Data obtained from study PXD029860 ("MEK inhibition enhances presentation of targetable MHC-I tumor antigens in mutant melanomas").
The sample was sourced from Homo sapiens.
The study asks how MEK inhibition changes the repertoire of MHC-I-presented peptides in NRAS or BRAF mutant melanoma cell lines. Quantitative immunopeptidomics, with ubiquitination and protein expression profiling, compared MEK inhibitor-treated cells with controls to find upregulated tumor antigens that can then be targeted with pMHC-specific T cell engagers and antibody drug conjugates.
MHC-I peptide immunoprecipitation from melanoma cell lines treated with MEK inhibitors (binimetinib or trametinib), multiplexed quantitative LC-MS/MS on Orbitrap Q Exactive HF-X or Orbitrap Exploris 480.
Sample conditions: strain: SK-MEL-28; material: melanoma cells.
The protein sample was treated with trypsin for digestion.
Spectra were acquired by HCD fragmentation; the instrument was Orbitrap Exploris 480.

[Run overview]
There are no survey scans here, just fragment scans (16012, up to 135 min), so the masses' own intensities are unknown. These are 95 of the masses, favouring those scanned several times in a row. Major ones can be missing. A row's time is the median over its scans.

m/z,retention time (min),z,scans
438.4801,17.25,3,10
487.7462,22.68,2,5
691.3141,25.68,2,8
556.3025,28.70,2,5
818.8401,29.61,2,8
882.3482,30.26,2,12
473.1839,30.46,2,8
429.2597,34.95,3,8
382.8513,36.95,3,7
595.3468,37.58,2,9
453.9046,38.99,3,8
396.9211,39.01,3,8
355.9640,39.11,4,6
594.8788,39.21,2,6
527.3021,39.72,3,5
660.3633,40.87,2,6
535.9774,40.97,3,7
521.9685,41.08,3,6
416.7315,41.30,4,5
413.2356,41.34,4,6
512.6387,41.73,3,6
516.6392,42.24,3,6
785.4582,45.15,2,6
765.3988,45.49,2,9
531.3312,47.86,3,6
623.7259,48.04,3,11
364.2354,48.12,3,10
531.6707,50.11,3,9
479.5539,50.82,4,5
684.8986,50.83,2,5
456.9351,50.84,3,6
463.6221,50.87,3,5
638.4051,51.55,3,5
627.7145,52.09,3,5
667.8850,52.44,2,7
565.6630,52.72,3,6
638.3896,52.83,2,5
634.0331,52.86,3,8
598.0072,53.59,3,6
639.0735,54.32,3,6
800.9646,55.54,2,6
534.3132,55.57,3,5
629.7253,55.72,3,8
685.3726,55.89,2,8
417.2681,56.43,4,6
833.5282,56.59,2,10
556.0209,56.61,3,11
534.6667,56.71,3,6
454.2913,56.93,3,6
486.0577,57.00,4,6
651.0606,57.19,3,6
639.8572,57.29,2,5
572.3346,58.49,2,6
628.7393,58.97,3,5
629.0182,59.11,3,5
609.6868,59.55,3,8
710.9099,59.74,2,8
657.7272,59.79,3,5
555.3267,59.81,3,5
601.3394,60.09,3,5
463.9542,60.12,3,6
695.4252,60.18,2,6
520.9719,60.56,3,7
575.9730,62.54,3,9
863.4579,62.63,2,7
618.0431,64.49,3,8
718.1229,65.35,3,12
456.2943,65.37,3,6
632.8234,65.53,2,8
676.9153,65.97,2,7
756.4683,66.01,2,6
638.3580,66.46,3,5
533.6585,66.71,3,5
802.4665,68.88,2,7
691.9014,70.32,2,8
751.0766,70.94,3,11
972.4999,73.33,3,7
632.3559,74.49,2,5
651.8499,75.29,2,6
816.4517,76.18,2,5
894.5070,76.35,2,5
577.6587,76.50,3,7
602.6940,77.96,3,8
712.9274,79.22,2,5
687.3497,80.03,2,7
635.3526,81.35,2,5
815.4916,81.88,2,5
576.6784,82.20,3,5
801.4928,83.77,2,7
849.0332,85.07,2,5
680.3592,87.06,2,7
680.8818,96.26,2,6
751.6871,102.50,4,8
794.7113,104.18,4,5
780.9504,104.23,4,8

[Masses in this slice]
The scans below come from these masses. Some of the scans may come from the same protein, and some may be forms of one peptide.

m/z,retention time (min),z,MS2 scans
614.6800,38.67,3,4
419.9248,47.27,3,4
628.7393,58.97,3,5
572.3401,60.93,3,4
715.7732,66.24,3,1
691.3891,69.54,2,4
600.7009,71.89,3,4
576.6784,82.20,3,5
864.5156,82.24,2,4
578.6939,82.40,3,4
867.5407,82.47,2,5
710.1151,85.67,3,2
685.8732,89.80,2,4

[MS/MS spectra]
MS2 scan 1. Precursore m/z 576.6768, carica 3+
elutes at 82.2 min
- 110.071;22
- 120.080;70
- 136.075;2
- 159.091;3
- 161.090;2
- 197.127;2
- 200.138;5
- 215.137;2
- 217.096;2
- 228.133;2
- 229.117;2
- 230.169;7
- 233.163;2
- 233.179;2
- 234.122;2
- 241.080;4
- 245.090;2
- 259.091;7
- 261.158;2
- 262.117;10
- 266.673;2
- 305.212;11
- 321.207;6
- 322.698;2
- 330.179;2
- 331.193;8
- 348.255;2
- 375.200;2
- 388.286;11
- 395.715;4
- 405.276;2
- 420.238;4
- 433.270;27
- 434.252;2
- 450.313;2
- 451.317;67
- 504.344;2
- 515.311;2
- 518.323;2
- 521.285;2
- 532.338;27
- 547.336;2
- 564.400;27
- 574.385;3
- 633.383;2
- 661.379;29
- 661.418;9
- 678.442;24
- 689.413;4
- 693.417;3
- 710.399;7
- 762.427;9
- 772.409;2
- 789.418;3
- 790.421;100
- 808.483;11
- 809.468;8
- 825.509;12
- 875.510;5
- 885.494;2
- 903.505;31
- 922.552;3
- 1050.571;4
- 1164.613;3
Assigned peaks: 120.080: immonium F | 200.138: int(NL-CO) | 228.133: int(NL) | 229.117: int(VE) | 233.163: int(IF-CO) | 234.122: int(FN-CO) | 241.080: int(EE-H2O) | 259.091: int(EE) | 261.158: int(IF) | 262.117: int(FN) | 305.212: intact tag | 375.200: int(IFN) | 405.276: a1+ | 433.270: b1+ | 451.317: y1+ | 504.344: a2+ | 515.311: b2-NH3+ | 532.338: b2+ | 564.400: y2+ | 633.383: a3+ | 661.379: b3+ | 661.418: y3-NH3+ | 678.442: y3+ | 762.427: a4+ | 772.409: b4-H2O+ | 790.421: b4+ | 808.483: y4-NH3+ | 825.509: y4+ | 875.510: a5+ | 885.494: b5-H2O+ | 903.505: b5+ | 1050.571: b6+ | 1164.613: b7+
Shortlist: {"[TMTpro]-QVEEIFNLK[TMTpro]": "99%"}

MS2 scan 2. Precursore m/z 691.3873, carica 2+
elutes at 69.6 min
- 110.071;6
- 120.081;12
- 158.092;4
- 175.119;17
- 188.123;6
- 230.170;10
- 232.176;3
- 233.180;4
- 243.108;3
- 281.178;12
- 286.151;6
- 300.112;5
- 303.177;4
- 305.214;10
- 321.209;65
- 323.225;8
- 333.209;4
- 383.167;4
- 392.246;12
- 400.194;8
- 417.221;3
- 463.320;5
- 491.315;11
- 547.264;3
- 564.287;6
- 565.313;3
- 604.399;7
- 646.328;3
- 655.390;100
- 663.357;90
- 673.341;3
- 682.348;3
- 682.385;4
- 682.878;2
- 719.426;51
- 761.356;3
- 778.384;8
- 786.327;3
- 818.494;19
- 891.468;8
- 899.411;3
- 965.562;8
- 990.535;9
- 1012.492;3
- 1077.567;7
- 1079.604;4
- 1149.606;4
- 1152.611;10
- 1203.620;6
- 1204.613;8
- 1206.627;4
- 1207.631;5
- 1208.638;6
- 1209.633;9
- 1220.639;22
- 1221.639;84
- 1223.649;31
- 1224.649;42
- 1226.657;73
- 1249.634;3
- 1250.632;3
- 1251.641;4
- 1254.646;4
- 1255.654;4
Assigned peaks: 120.081: immonium F | 158.092: y1-NH3+ | 175.119: y1+ | 286.151: y2-NH3+ | 303.177: y2+ | 305.214: intact tag | 392.246: b1+ | 400.194: y3-NH3+ | 417.221: y3+ | 463.320: a2+ | 491.315: b2+ | 547.264: y4-NH3+ | 564.287: y4+ | 604.399: b3+ | 646.328: y5-NH3+ | 663.357: y5+ | 682.385: precursor-H2O++ | 682.878: precursor-NH3++ | 719.426: b4+ | 761.356: y6-NH3+ | 778.384: y6+ | 818.494: b5+ | 891.468: y7+ | 965.562: b6+ | 990.535: y8+ | 1079.604: b7+
Shortlist: {"[TMTpro]-SVIDVFNQR": "99%"}

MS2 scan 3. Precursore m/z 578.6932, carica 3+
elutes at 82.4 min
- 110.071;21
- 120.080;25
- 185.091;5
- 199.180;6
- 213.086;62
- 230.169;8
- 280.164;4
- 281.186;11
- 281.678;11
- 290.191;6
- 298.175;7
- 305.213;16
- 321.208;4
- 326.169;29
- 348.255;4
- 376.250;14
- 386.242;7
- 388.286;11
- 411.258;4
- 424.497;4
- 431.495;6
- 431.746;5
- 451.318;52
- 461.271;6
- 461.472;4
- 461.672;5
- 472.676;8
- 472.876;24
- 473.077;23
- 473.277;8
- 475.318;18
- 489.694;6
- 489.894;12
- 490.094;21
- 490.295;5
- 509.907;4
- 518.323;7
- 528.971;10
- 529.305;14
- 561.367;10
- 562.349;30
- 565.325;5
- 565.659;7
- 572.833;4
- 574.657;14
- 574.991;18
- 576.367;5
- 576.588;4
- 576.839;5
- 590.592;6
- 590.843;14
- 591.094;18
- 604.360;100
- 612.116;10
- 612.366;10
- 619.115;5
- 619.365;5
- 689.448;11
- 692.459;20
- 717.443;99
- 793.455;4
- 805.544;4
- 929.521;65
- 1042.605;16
Assigned peaks: 185.091: int(PD-CO) | 213.086: int(PD) | 281.678: y2-NH3++ | 290.191: y2++ | 305.213: intact tag | 326.169: int(IPD) | 348.255: a1+ | 376.250: b1+ | 451.318: y1+ | 475.318: b2+ | 561.367: y2-H2O+ | 562.349: y2-NH3+ | 576.367: a3+ | 604.360: b3+ | 689.448: a4+ | 692.459: y3+ | 717.443: b4+ | 805.544: y4+ | 929.521: b6+ | 1042.605: b7+
Shortlist: {"[TMTpro]-AVEIPDLIQK[TMTpro]": "99%"}

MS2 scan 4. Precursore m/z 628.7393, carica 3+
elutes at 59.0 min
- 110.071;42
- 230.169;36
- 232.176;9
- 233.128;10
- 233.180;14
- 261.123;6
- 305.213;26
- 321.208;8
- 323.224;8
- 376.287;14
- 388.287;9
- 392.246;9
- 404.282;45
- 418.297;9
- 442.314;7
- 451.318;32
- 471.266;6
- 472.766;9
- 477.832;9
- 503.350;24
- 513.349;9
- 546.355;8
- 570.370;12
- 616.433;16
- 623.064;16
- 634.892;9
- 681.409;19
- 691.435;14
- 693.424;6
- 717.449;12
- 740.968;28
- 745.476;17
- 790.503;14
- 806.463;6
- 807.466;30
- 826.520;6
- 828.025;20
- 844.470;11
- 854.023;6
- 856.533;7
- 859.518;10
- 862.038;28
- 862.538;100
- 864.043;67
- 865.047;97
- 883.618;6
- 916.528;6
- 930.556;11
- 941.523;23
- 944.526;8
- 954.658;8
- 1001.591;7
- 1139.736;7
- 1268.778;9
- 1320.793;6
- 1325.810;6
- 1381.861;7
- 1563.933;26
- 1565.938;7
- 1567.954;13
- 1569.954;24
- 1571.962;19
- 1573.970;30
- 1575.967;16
Assigned peaks: 305.213: intact tag | 376.287: a1+ | 404.282: b1+ | 442.314: y2++ | 451.318: y1+ | 477.832: y3++ | 503.350: b2+ | 513.349: y4++ | 570.370: y5++ | 616.433: b3+ | 623.064: precursor-NH3+++ | 634.892: y6++ | 691.435: y7++ | 717.449: b8++ | 740.968: y8++ | 745.476: b4+ | 859.518: b5+ | 883.618: y2+ | 930.556: b6+ | 954.658: y3+ | 1001.591: b7+ | 1139.736: y5+ | 1268.778: y6+ | 1381.861: y7+
Shortlist: {"[TMTpro]-VVLENAAK[TMTpro]K[TMTpro]": "99%"}

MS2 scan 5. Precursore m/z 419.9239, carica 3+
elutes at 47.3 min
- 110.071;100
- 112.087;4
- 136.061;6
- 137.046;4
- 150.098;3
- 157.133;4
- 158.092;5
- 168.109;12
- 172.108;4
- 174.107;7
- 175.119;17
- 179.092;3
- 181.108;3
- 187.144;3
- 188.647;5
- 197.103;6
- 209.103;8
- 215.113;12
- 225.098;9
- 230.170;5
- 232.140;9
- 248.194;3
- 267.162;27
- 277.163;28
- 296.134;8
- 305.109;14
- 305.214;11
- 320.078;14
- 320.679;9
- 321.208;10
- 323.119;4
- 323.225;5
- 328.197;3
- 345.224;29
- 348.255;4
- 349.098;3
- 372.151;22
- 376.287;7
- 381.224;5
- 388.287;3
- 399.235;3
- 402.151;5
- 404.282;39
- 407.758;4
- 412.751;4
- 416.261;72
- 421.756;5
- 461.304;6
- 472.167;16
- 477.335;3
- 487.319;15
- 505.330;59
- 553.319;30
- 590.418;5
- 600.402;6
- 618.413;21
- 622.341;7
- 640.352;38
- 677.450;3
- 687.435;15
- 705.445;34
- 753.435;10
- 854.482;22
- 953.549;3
Assigned peaks: 110.071: immonium H | 112.087: immonium R-NH3 | 158.092: y1-NH3+ | 175.119: y1+ | 181.108: int(HA-CO) | 197.103: int(SH-CO) | 209.103: int(HA) | 215.113: y2-NH3+ | 225.098: int(SH) | 232.140: y2+ | 277.163: y5++ | 296.134: int(SHA) | 305.214: intact tag | 320.679: y6++ | 328.197: y3-NH3+ | 345.224: y3+ | 376.287: a1+ | 399.235: y4-NH3+ | 404.282: b1+ | 412.751: b5-H2O++ | 416.261: y4+ | 421.756: b5++ | 477.335: a2+ | 487.319: b2-H2O+ | 505.330: b2+ | 553.319: y5+ | 590.418: a3+ | 600.402: b3-H2O+ | 618.413: b3+ | 622.341: y6-H2O+ | 640.352: y6+ | 677.450: a4+ | 687.435: b4-H2O+ | 705.445: b4+ | 753.435: y7+ | 854.482: y8+
Shortlist: {"[TMTpro]-VTISHAIGR": "99%"}

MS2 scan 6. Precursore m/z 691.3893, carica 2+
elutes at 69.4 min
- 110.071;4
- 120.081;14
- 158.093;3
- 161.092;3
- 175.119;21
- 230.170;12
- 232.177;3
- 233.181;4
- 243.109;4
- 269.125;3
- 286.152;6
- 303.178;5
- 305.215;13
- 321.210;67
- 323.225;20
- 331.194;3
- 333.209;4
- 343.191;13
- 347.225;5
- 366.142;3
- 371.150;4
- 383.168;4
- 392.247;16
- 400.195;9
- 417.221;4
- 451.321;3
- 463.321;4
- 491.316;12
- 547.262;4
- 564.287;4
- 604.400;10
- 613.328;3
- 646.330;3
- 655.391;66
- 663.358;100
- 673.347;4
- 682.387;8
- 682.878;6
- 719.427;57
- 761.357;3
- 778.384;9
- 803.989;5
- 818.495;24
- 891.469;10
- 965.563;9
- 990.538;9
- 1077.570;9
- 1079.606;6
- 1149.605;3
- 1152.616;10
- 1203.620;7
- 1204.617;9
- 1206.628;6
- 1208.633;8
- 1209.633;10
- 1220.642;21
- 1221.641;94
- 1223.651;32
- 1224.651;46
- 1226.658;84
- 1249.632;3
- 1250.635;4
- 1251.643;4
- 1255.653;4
Same precursor as scan 2 and at about the same time. The peaks in common include scan 2's y1+, y2+, y3+, y4+, y5+, y6+, y7+ and y8+.
Assigned peaks: 120.081: immonium F | 158.093: y1-NH3+ | 175.119: y1+ | 286.152: y2-NH3+ | 303.178: y2+ | 305.215: intact tag | 392.247: b1+ | 400.195: y3-NH3+ | 417.221: y3+ | 463.321: a2+ | 491.316: b2+ | 547.262: y4-NH3+ | 564.287: y4+ | 604.400: b3+ | 646.330: y5-NH3+ | 663.358: y5+ | 682.387: precursor-H2O++ | 682.878: precursor-NH3++ | 719.427: b4+ | 761.357: y6-NH3+ | 778.384: y6+ | 818.495: b5+ | 891.469: y7+ | 965.563: b6+ | 990.538: y8+ | 1079.606: b7+
Shortlist: {"[TMTpro]-SVIDVFNQR": "99%"}

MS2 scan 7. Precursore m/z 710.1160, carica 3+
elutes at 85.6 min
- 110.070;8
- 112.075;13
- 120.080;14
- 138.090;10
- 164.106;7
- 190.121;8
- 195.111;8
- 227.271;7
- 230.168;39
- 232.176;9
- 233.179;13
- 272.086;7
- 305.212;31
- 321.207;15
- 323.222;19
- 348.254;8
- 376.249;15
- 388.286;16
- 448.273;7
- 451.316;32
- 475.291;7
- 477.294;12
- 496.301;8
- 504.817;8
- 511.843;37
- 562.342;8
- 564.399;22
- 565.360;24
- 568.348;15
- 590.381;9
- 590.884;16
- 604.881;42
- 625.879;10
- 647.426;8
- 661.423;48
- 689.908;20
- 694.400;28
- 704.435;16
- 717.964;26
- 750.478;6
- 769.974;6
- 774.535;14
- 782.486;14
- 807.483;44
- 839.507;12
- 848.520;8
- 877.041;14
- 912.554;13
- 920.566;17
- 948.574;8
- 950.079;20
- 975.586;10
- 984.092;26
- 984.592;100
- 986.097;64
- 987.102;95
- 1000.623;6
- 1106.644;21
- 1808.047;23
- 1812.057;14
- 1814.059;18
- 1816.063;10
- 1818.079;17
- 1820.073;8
Assigned peaks: 305.212: intact tag | 348.254: a1+ | 376.249: b1+ | 451.316: y1+ | 477.294: b2+ | 511.843: b4++ | 565.360: y2+ | 590.381: b3+ | 604.881: b5++ | 661.423: b6++ | 694.400: y3+ | 704.435: precursor-NH3+++ | 717.964: b7++ | 769.974: y7++ | 782.486: b8++ | 807.483: y4+ | 839.507: b9++ | 877.041: y9++ | 920.566: y5+ | 1106.644: y6+
Shortlist: {"[TMTpro]-ATLK[TMTpro]WILENK[TMTpro]": "99%"}

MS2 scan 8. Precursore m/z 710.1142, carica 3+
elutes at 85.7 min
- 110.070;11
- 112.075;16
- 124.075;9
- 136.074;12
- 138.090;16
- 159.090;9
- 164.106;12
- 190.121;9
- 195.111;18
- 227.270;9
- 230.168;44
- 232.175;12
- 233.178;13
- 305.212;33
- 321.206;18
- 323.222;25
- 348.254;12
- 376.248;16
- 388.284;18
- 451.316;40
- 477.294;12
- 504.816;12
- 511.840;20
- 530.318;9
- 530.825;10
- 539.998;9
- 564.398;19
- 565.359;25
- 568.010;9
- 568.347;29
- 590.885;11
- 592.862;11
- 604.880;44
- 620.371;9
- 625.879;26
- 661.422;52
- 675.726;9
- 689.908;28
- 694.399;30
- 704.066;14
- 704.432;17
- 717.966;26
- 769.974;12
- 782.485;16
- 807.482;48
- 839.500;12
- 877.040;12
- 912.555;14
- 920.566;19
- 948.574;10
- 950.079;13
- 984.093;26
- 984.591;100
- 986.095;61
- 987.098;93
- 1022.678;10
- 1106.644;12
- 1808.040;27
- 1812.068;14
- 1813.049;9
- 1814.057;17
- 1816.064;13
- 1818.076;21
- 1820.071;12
The same precursor as scan 7 and at about the same time. The peaks in common include scan 7's y1+, y2+, y3+, y4+, y5+, y6+, y7++ and y9++.
Assigned peaks: 159.090: immonium W | 305.212: intact tag | 348.254: a1+ | 376.248: b1+ | 451.316: y1+ | 477.294: b2+ | 511.840: b4++ | 565.359: y2+ | 604.880: b5++ | 661.422: b6++ | 694.399: y3+ | 704.432: precursor-NH3+++ | 717.966: b7++ | 769.974: y7++ | 782.485: b8++ | 807.482: y4+ | 839.500: b9++ | 877.040: y9++ | 920.566: y5+ | 1022.678: b4+ | 1106.644: y6+
Shortlist: {"[TMTpro]-ATLK[TMTpro]WILENK[TMTpro]": "99%"}

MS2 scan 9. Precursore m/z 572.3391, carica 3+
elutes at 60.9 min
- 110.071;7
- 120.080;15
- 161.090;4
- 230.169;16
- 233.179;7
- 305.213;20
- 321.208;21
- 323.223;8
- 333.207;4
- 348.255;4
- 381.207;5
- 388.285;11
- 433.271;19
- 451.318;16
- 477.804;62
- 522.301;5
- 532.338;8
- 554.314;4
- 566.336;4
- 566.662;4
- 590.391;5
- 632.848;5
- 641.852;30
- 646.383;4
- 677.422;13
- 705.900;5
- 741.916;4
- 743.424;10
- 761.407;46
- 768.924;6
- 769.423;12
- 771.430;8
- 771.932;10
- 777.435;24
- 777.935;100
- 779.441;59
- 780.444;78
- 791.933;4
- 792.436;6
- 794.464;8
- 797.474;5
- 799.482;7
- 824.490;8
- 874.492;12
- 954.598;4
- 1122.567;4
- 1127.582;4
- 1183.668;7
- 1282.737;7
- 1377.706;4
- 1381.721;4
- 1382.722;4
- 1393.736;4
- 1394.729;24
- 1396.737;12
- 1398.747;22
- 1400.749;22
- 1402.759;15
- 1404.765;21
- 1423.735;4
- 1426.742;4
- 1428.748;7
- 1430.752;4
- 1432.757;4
Assigned peaks: 120.080: immonium F | 305.213: intact tag | 433.271: b1+ | 451.318: y1+ | 477.804: y5++ | 532.338: b2+ | 566.336: precursor-H2O+++ | 566.662: precursor-NH3+++ | 590.391: y2-NH3+ | 632.848: b8++ | 646.383: b3+ | 677.422: y3-NH3+ | 761.407: b4+ | 824.490: y4-NH3+ | 874.492: b5+ | 954.598: y5+ | 1183.668: y7+ | 1282.737: y8+
Shortlist: {"[TMTpro]-QVNDLFSRK[TMTpro]": "99%"}

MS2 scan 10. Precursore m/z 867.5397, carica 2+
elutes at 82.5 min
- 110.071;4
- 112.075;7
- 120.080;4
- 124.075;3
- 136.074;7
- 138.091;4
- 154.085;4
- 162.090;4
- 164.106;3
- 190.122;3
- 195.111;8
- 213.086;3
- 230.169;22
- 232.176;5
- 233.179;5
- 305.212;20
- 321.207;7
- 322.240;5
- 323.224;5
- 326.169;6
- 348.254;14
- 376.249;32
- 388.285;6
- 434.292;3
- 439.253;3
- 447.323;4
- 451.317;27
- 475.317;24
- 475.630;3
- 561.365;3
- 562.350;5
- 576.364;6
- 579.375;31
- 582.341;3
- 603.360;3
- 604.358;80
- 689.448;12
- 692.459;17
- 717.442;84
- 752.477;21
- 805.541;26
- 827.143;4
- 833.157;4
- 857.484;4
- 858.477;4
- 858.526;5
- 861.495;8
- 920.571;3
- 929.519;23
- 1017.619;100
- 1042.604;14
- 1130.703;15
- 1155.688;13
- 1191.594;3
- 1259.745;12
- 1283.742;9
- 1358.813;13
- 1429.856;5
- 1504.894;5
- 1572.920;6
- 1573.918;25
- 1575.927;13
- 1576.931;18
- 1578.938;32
Same neutral mass as scan 3, in a different charge state and at about the same time. The peaks in common include that scan's b2+, b3+, b4+, b6+, b7+, y1+, y3+ and y4+.
Assigned peaks: 213.086: int(PD) | 305.212: intact tag | 326.169: int(IPD) | 348.254: a1+ | 376.249: b1+ | 434.292: y1-NH3+ | 439.253: int(VEIP) | 447.323: a2+ | 451.317: y1+ | 475.317: b2+ | 561.365: y2-H2O+ | 562.350: y2-NH3+ | 576.364: a3+ | 579.375: y2+ | 604.358: b3+ | 689.448: a4+ | 692.459: y3+ | 717.442: b4+ | 805.541: y4+ | 858.526: precursor-H2O++ | 920.571: y5+ | 929.519: b6+ | 1017.619: y6+ | 1042.604: b7+ | 1130.703: y7+ | 1155.688: b8+ | 1259.745: y8+ | 1283.742: b9+ | 1358.813: y9+
Shortlist: {"[TMTpro]-AVEIPDLIQK[TMTpro]": "99%"}

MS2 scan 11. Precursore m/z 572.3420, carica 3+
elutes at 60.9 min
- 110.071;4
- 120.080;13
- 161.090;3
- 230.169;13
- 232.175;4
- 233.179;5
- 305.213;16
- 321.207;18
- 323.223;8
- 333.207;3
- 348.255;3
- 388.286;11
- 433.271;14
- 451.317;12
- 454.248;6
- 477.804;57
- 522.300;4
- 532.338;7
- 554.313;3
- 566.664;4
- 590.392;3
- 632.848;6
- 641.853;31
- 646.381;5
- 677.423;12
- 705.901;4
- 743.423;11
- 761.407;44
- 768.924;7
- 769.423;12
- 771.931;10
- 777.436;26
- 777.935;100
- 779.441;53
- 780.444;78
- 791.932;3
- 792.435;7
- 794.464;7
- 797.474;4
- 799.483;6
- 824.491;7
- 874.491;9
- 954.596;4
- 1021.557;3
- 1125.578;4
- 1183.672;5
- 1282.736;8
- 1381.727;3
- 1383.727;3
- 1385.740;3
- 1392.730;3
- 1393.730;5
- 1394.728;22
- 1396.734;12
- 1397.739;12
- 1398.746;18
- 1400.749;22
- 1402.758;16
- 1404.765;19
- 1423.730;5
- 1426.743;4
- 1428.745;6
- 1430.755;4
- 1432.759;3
The same precursor as scan 9 and at about the same time. Shared peaks include that scan's b4+, b5+, b8++, y1+, y5+, y5++, y7+ and y8+.
Assigned peaks: 120.080: immonium F | 305.213: intact tag | 433.271: b1+ | 451.317: y1+ | 477.804: y5++ | 532.338: b2+ | 566.664: precursor-NH3+++ | 590.392: y2-NH3+ | 632.848: b8++ | 646.381: b3+ | 677.423: y3-NH3+ | 761.407: b4+ | 824.491: y4-NH3+ | 874.491: b5+ | 954.596: y5+ | 1021.557: b6+ | 1183.672: y7+ | 1282.736: y8+
Shortlist: {"[TMTpro]-QVNDLFSRK[TMTpro]": "99%"}

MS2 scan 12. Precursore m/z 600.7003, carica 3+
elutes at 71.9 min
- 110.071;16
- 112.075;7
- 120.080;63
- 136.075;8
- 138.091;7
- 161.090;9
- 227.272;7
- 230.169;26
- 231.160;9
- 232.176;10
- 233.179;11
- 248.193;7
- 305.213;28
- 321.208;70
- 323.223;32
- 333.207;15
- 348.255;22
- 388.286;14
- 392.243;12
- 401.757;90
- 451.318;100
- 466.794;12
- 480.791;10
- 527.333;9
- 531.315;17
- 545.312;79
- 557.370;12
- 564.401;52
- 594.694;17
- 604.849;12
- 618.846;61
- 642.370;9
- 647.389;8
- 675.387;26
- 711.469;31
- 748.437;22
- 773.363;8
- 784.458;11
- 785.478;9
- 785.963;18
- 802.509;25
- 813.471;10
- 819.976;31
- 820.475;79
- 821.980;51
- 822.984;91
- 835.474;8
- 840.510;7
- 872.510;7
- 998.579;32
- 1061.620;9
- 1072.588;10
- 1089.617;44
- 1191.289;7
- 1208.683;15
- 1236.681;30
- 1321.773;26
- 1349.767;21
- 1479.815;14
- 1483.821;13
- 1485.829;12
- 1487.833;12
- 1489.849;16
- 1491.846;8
Assigned peaks: 120.080: immonium F | 231.160: b1++ | 305.213: intact tag | 401.757: b4++ | 451.318: y1+ | 480.791: b6++ | 545.312: b7++ | 557.370: b2-NH3+ | 564.401: y2+ | 594.694: precursor-H2O+++ | 604.849: y8-H2O++ | 618.846: b8++ | 675.387: b9++ | 711.469: y3+ | 785.478: b4-NH3+ | 802.509: b4+ | 840.510: y4+ | 872.510: b5-NH3+ | 998.579: y6+ | 1061.620: a7+ | 1072.588: b7-NH3+ | 1089.617: b7+ | 1208.683: y8-H2O+ | 1236.681: b8+ | 1321.773: y9-H2O+ | 1349.767: b9+
Shortlist: {"[TMTpro]-RILDSAEFIK[TMTpro]": "99%"}

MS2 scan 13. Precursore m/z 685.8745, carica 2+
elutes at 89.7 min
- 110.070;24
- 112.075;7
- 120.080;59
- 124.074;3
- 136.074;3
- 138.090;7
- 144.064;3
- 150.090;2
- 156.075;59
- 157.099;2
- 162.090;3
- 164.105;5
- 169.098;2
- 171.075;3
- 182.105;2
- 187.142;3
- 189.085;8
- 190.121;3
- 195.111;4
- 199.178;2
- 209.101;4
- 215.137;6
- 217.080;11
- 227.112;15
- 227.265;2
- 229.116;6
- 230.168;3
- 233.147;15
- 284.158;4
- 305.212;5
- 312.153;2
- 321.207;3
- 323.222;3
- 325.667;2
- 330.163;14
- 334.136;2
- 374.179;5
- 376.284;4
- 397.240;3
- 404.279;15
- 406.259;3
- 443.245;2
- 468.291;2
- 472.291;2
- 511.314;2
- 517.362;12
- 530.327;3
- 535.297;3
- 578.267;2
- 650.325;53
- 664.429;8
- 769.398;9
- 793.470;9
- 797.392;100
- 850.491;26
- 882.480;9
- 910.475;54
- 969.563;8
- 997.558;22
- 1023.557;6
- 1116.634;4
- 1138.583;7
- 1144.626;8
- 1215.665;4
Assigned peaks: 120.080: immonium F | 189.085: int(DT-CO) | 215.137: y2-H2O+ | 217.080: int(DT) | 229.116: int(ID) | 233.147: y2+ | 305.212: intact tag | 330.163: y3-H2O+ | 406.259: b1+ | 443.245: y4-H2O+ | 535.297: b2+ | 650.325: b3+ | 769.398: a4+ | 797.392: b4+ | 882.480: a5+ | 910.475: b5+ | 1023.557: b6+ | 1138.583: b7+
Shortlist: {"[TMTpro]-TEDFIIDTL": "99%"}

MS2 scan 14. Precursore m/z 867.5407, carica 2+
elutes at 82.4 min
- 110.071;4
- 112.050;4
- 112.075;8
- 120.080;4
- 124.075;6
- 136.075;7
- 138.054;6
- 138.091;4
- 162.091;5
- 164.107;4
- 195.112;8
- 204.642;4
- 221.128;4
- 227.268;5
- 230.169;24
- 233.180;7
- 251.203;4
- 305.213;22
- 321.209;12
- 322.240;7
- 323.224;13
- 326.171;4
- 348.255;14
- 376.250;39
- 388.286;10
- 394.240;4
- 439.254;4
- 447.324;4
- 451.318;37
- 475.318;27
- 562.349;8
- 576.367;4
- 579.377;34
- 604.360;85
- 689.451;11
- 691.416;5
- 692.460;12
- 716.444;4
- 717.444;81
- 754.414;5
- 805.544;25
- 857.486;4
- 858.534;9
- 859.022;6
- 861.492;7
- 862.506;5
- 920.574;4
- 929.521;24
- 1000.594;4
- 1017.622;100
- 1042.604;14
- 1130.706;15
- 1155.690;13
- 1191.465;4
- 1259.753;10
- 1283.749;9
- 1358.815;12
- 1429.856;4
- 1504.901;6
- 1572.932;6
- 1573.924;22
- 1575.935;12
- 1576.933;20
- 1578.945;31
The same precursor as scan 10 and at about the same time. Shared peaks include scan 10's y2+, y3+, y4+, y5+, y6+, y7+, y8+ and y9+.
Assigned peaks: 305.213: intact tag | 326.171: int(IPD) | 348.255: a1+ | 376.250: b1+ | 439.254: int(VEIP) | 447.324: a2+ | 451.318: y1+ | 475.318: b2+ | 562.349: y2-NH3+ | 576.367: a3+ | 579.377: y2+ | 604.360: b3+ | 689.451: a4+ | 692.460: y3+ | 717.444: b4+ | 805.544: y4+ | 858.534: precursor-H2O++ | 859.022: precursor-NH3++ | 920.574: y5+ | 929.521: b6+ | 1000.594: y6-NH3+ | 1017.622: y6+ | 1042.604: b7+ | 1130.706: y7+ | 1155.690: b8+ | 1259.753: y8+ | 1283.749: b9+ | 1358.815: y9+
Shortlist: {"[TMTpro]-AVEIPDLIQK[TMTpro]": "99%"}

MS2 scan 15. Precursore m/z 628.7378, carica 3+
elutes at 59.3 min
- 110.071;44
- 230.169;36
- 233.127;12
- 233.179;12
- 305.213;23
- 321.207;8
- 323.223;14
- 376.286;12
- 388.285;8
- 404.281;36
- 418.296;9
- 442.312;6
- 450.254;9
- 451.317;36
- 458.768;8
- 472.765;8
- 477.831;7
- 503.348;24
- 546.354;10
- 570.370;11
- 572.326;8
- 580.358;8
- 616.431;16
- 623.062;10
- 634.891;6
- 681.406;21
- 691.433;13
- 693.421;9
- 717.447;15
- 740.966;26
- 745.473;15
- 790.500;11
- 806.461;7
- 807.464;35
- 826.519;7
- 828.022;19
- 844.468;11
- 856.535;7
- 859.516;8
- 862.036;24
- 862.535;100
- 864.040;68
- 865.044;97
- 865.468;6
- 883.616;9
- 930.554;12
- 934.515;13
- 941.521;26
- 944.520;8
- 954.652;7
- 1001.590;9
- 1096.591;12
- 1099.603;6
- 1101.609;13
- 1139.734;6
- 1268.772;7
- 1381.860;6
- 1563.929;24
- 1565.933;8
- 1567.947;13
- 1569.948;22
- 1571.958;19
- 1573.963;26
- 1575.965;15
Same precursor as scan 4 and at about the same time. Shared peaks include that scan's y3++, y5+, y5++, y6+, y6++, y7+, y7++ and y8++.
Assigned peaks: 305.213: intact tag | 376.286: a1+ | 404.281: b1+ | 442.312: y2++ | 451.317: y1+ | 477.831: y3++ | 503.348: b2+ | 570.370: y5++ | 616.431: b3+ | 623.062: precursor-NH3+++ | 634.891: y6++ | 691.433: y7++ | 717.447: b8++ | 740.966: y8++ | 745.473: b4+ | 859.516: b5+ | 883.616: y2+ | 930.554: b6+ | 954.652: y3+ | 1001.590: b7+ | 1139.734: y5+ | 1268.772: y6+ | 1381.860: y7+
Shortlist: {"[TMTpro]-VVLENAAK[TMTpro]K[TMTpro]": "99%"}

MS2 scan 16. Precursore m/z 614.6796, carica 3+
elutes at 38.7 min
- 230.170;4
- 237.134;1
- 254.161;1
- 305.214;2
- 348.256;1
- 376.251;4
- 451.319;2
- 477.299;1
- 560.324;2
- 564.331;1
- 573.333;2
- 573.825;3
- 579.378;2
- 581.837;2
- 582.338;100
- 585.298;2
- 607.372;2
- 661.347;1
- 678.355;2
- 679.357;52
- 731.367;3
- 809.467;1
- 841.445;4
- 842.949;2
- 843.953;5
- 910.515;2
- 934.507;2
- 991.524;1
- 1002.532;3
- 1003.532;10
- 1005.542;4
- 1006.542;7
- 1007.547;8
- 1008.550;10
Assigned peaks: 254.161: int(PR) | 305.214: intact tag | 348.256: a1+ | 376.251: b1+ | 451.319: y1+ | 477.299: b2+ | 564.331: b3+ | 573.333: y7-H2O++ | 573.825: y7-NH3++ | 579.378: y2+ | 582.338: y7++ | 585.298: int(PRTTE) | 661.347: b4-H2O+ | 679.357: b4+ | 809.467: y4+ | 910.515: y5+
Shortlist: {"[TMTpro]-ATSDPRTTEQK[TMTpro]": "99%"}

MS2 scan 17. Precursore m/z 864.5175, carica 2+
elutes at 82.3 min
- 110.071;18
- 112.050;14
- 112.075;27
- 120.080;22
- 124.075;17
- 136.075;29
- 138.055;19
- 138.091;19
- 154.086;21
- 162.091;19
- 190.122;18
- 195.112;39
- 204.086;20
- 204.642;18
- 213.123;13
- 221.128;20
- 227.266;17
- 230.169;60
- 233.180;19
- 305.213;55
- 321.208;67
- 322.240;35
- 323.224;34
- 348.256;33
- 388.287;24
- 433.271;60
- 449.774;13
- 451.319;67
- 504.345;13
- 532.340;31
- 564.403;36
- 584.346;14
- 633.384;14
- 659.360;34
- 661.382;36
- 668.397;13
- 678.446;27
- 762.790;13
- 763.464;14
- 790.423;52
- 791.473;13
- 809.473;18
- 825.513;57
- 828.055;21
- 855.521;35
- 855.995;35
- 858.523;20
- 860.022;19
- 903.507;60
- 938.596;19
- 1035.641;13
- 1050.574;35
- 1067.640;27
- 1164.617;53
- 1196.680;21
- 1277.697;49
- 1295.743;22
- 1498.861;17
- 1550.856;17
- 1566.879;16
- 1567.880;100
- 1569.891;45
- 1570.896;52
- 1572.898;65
Same neutral mass as scan 1, in a different charge state and at about the same time. The peaks in common include that scan's b4+, b5+, b6+, b7+, y1+, y2+, y3+ and y4+.
Assigned peaks: 120.080: immonium F | 305.213: intact tag | 433.271: b1+ | 451.319: y1+ | 504.345: a2+ | 532.340: b2+ | 564.403: y2+ | 633.384: a3+ | 661.382: b3+ | 678.446: y3+ | 790.423: b4+ | 825.513: y4+ | 855.995: precursor-NH3++ | 903.507: b5+ | 938.596: y5+ | 1050.574: b6+ | 1067.640: y6+ | 1164.617: b7+ | 1196.680: y7+ | 1277.697: b8+ | 1295.743: y8+
Shortlist: {"[TMTpro]-QVEEIFNLK[TMTpro]": "99%"}

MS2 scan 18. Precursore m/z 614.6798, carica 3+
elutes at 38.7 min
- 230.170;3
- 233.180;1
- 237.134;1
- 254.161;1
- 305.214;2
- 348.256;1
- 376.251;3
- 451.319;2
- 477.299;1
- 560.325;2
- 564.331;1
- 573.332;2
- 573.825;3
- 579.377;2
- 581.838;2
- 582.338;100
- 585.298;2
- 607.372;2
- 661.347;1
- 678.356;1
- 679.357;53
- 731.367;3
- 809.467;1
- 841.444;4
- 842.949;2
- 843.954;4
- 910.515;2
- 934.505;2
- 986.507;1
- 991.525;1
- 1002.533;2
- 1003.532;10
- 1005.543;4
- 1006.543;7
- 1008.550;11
The same precursor as scan 16 and at about the same time. Recurring here: that scan's b2+, b3+, b4+, y1+, y2+, y4+, y5+ and y7++.
Assigned peaks: 254.161: int(PR) | 305.214: intact tag | 348.256: a1+ | 376.251: b1+ | 451.319: y1+ | 477.299: b2+ | 564.331: b3+ | 573.332: y7-H2O++ | 573.825: y7-NH3++ | 579.377: y2+ | 582.338: y7++ | 585.298: int(PRTTE) | 661.347: b4-H2O+ | 679.357: b4+ | 809.467: y4+ | 910.515: y5+
Shortlist: {"[TMTpro]-ATSDPRTTEQK[TMTpro]": "99%"}

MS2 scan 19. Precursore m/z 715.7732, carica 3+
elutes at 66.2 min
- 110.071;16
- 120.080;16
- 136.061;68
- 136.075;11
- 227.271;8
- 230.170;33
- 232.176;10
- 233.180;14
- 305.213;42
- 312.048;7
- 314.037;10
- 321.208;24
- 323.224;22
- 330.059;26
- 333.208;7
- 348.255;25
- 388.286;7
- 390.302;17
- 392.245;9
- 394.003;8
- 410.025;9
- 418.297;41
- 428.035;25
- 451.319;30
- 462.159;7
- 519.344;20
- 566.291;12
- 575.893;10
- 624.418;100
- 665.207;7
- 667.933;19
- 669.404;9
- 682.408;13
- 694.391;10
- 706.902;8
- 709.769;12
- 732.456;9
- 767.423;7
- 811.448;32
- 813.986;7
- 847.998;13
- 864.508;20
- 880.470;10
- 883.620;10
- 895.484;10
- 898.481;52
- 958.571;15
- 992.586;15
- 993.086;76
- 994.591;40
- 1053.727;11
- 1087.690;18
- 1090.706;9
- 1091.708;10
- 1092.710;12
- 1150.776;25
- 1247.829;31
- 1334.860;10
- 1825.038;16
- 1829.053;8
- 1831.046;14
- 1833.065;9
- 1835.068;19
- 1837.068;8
Assigned peaks: 136.075: immonium Y | 305.213: intact tag | 390.302: a1+ | 418.297: b1+ | 451.319: y1+ | 519.344: b2+ | 575.893: y5++ | 624.418: y6++ | 667.933: y7++ | 682.408: b3+ | 709.769: precursor-H2O+++ | 732.456: y8++ | 811.448: b4+ | 813.986: y9++ | 847.998: b10++ | 864.508: y10++ | 880.470: b5-H2O+ | 883.620: y2+ | 898.481: b5+ | 1053.727: y4+ | 1150.776: y5+ | 1247.829: y6+ | 1334.860: y7+
Shortlist: {"[TMTpro]-ITYESPPGLK[TMTpro]K[TMTpro]": "99%"}

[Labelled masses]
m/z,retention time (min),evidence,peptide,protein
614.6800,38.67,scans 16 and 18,[TMTpro]-ATSDPRTTEQK[TMTpro],EXOSC10
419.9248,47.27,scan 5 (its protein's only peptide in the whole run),[TMTpro]-VTISHAIGR,RPUSD1 (rests on one peptide)
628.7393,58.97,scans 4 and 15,[TMTpro]-VVLENAAK[TMTpro]K[TMTpro],EXOSC10
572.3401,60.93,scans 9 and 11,[TMTpro]-QVNDLFSRK[TMTpro],GTF2I (or a close relative)
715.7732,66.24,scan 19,[TMTpro]-ITYESPPGLK[TMTpro]K[TMTpro],DYNC2H1
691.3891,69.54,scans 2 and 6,[TMTpro]-SVIDVFNQR,DYNC2H1
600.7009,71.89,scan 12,[TMTpro]-RILDSAEFIK[TMTpro],GTF2I
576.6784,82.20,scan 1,[TMTpro]-QVEEIFNLK[TMTpro],GTF2I
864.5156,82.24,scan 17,[TMTpro]-QVEEIFNLK[TMTpro],GTF2I
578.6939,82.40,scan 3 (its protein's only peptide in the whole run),[TMTpro]-AVEIPDLIQK[TMTpro],UFC1 (rests on one peptide)
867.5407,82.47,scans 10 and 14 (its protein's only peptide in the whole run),[TMTpro]-AVEIPDLIQK[TMTpro],UFC1 (rests on one peptide)
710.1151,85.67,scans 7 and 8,[TMTpro]-ATLK[TMTpro]WILENK[TMTpro],GTF2I (or a close relative)
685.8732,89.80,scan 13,[TMTpro]-TEDFIIDTL,EXOSC10

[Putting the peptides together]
- Scans 1, 7, 8, 9, 11, 12 and 17: 4 peptides of General transcription factor II-I (GTF2I, P78347). These scans cover residues 168-177, 574-582, 871-879 and 928-937 of its 998 residues. 2 of the peptides could also come from a close relative.
- Scans 2, 6 and 19: 2 peptides of Cytoplasmic dynein 2 heavy chain 1 (DYNC2H1, Q8NCM8). These scans cover residues 3828-3838 and 3951-3959 of its 4307 residues.
- Scans 4, 13, 15, 16 and 18: 3 peptides of Exosome complex component 10 (EXOSC10, Q01780). These scans cover residues 335-343, 771-779 and 783-793 of its 885 residues.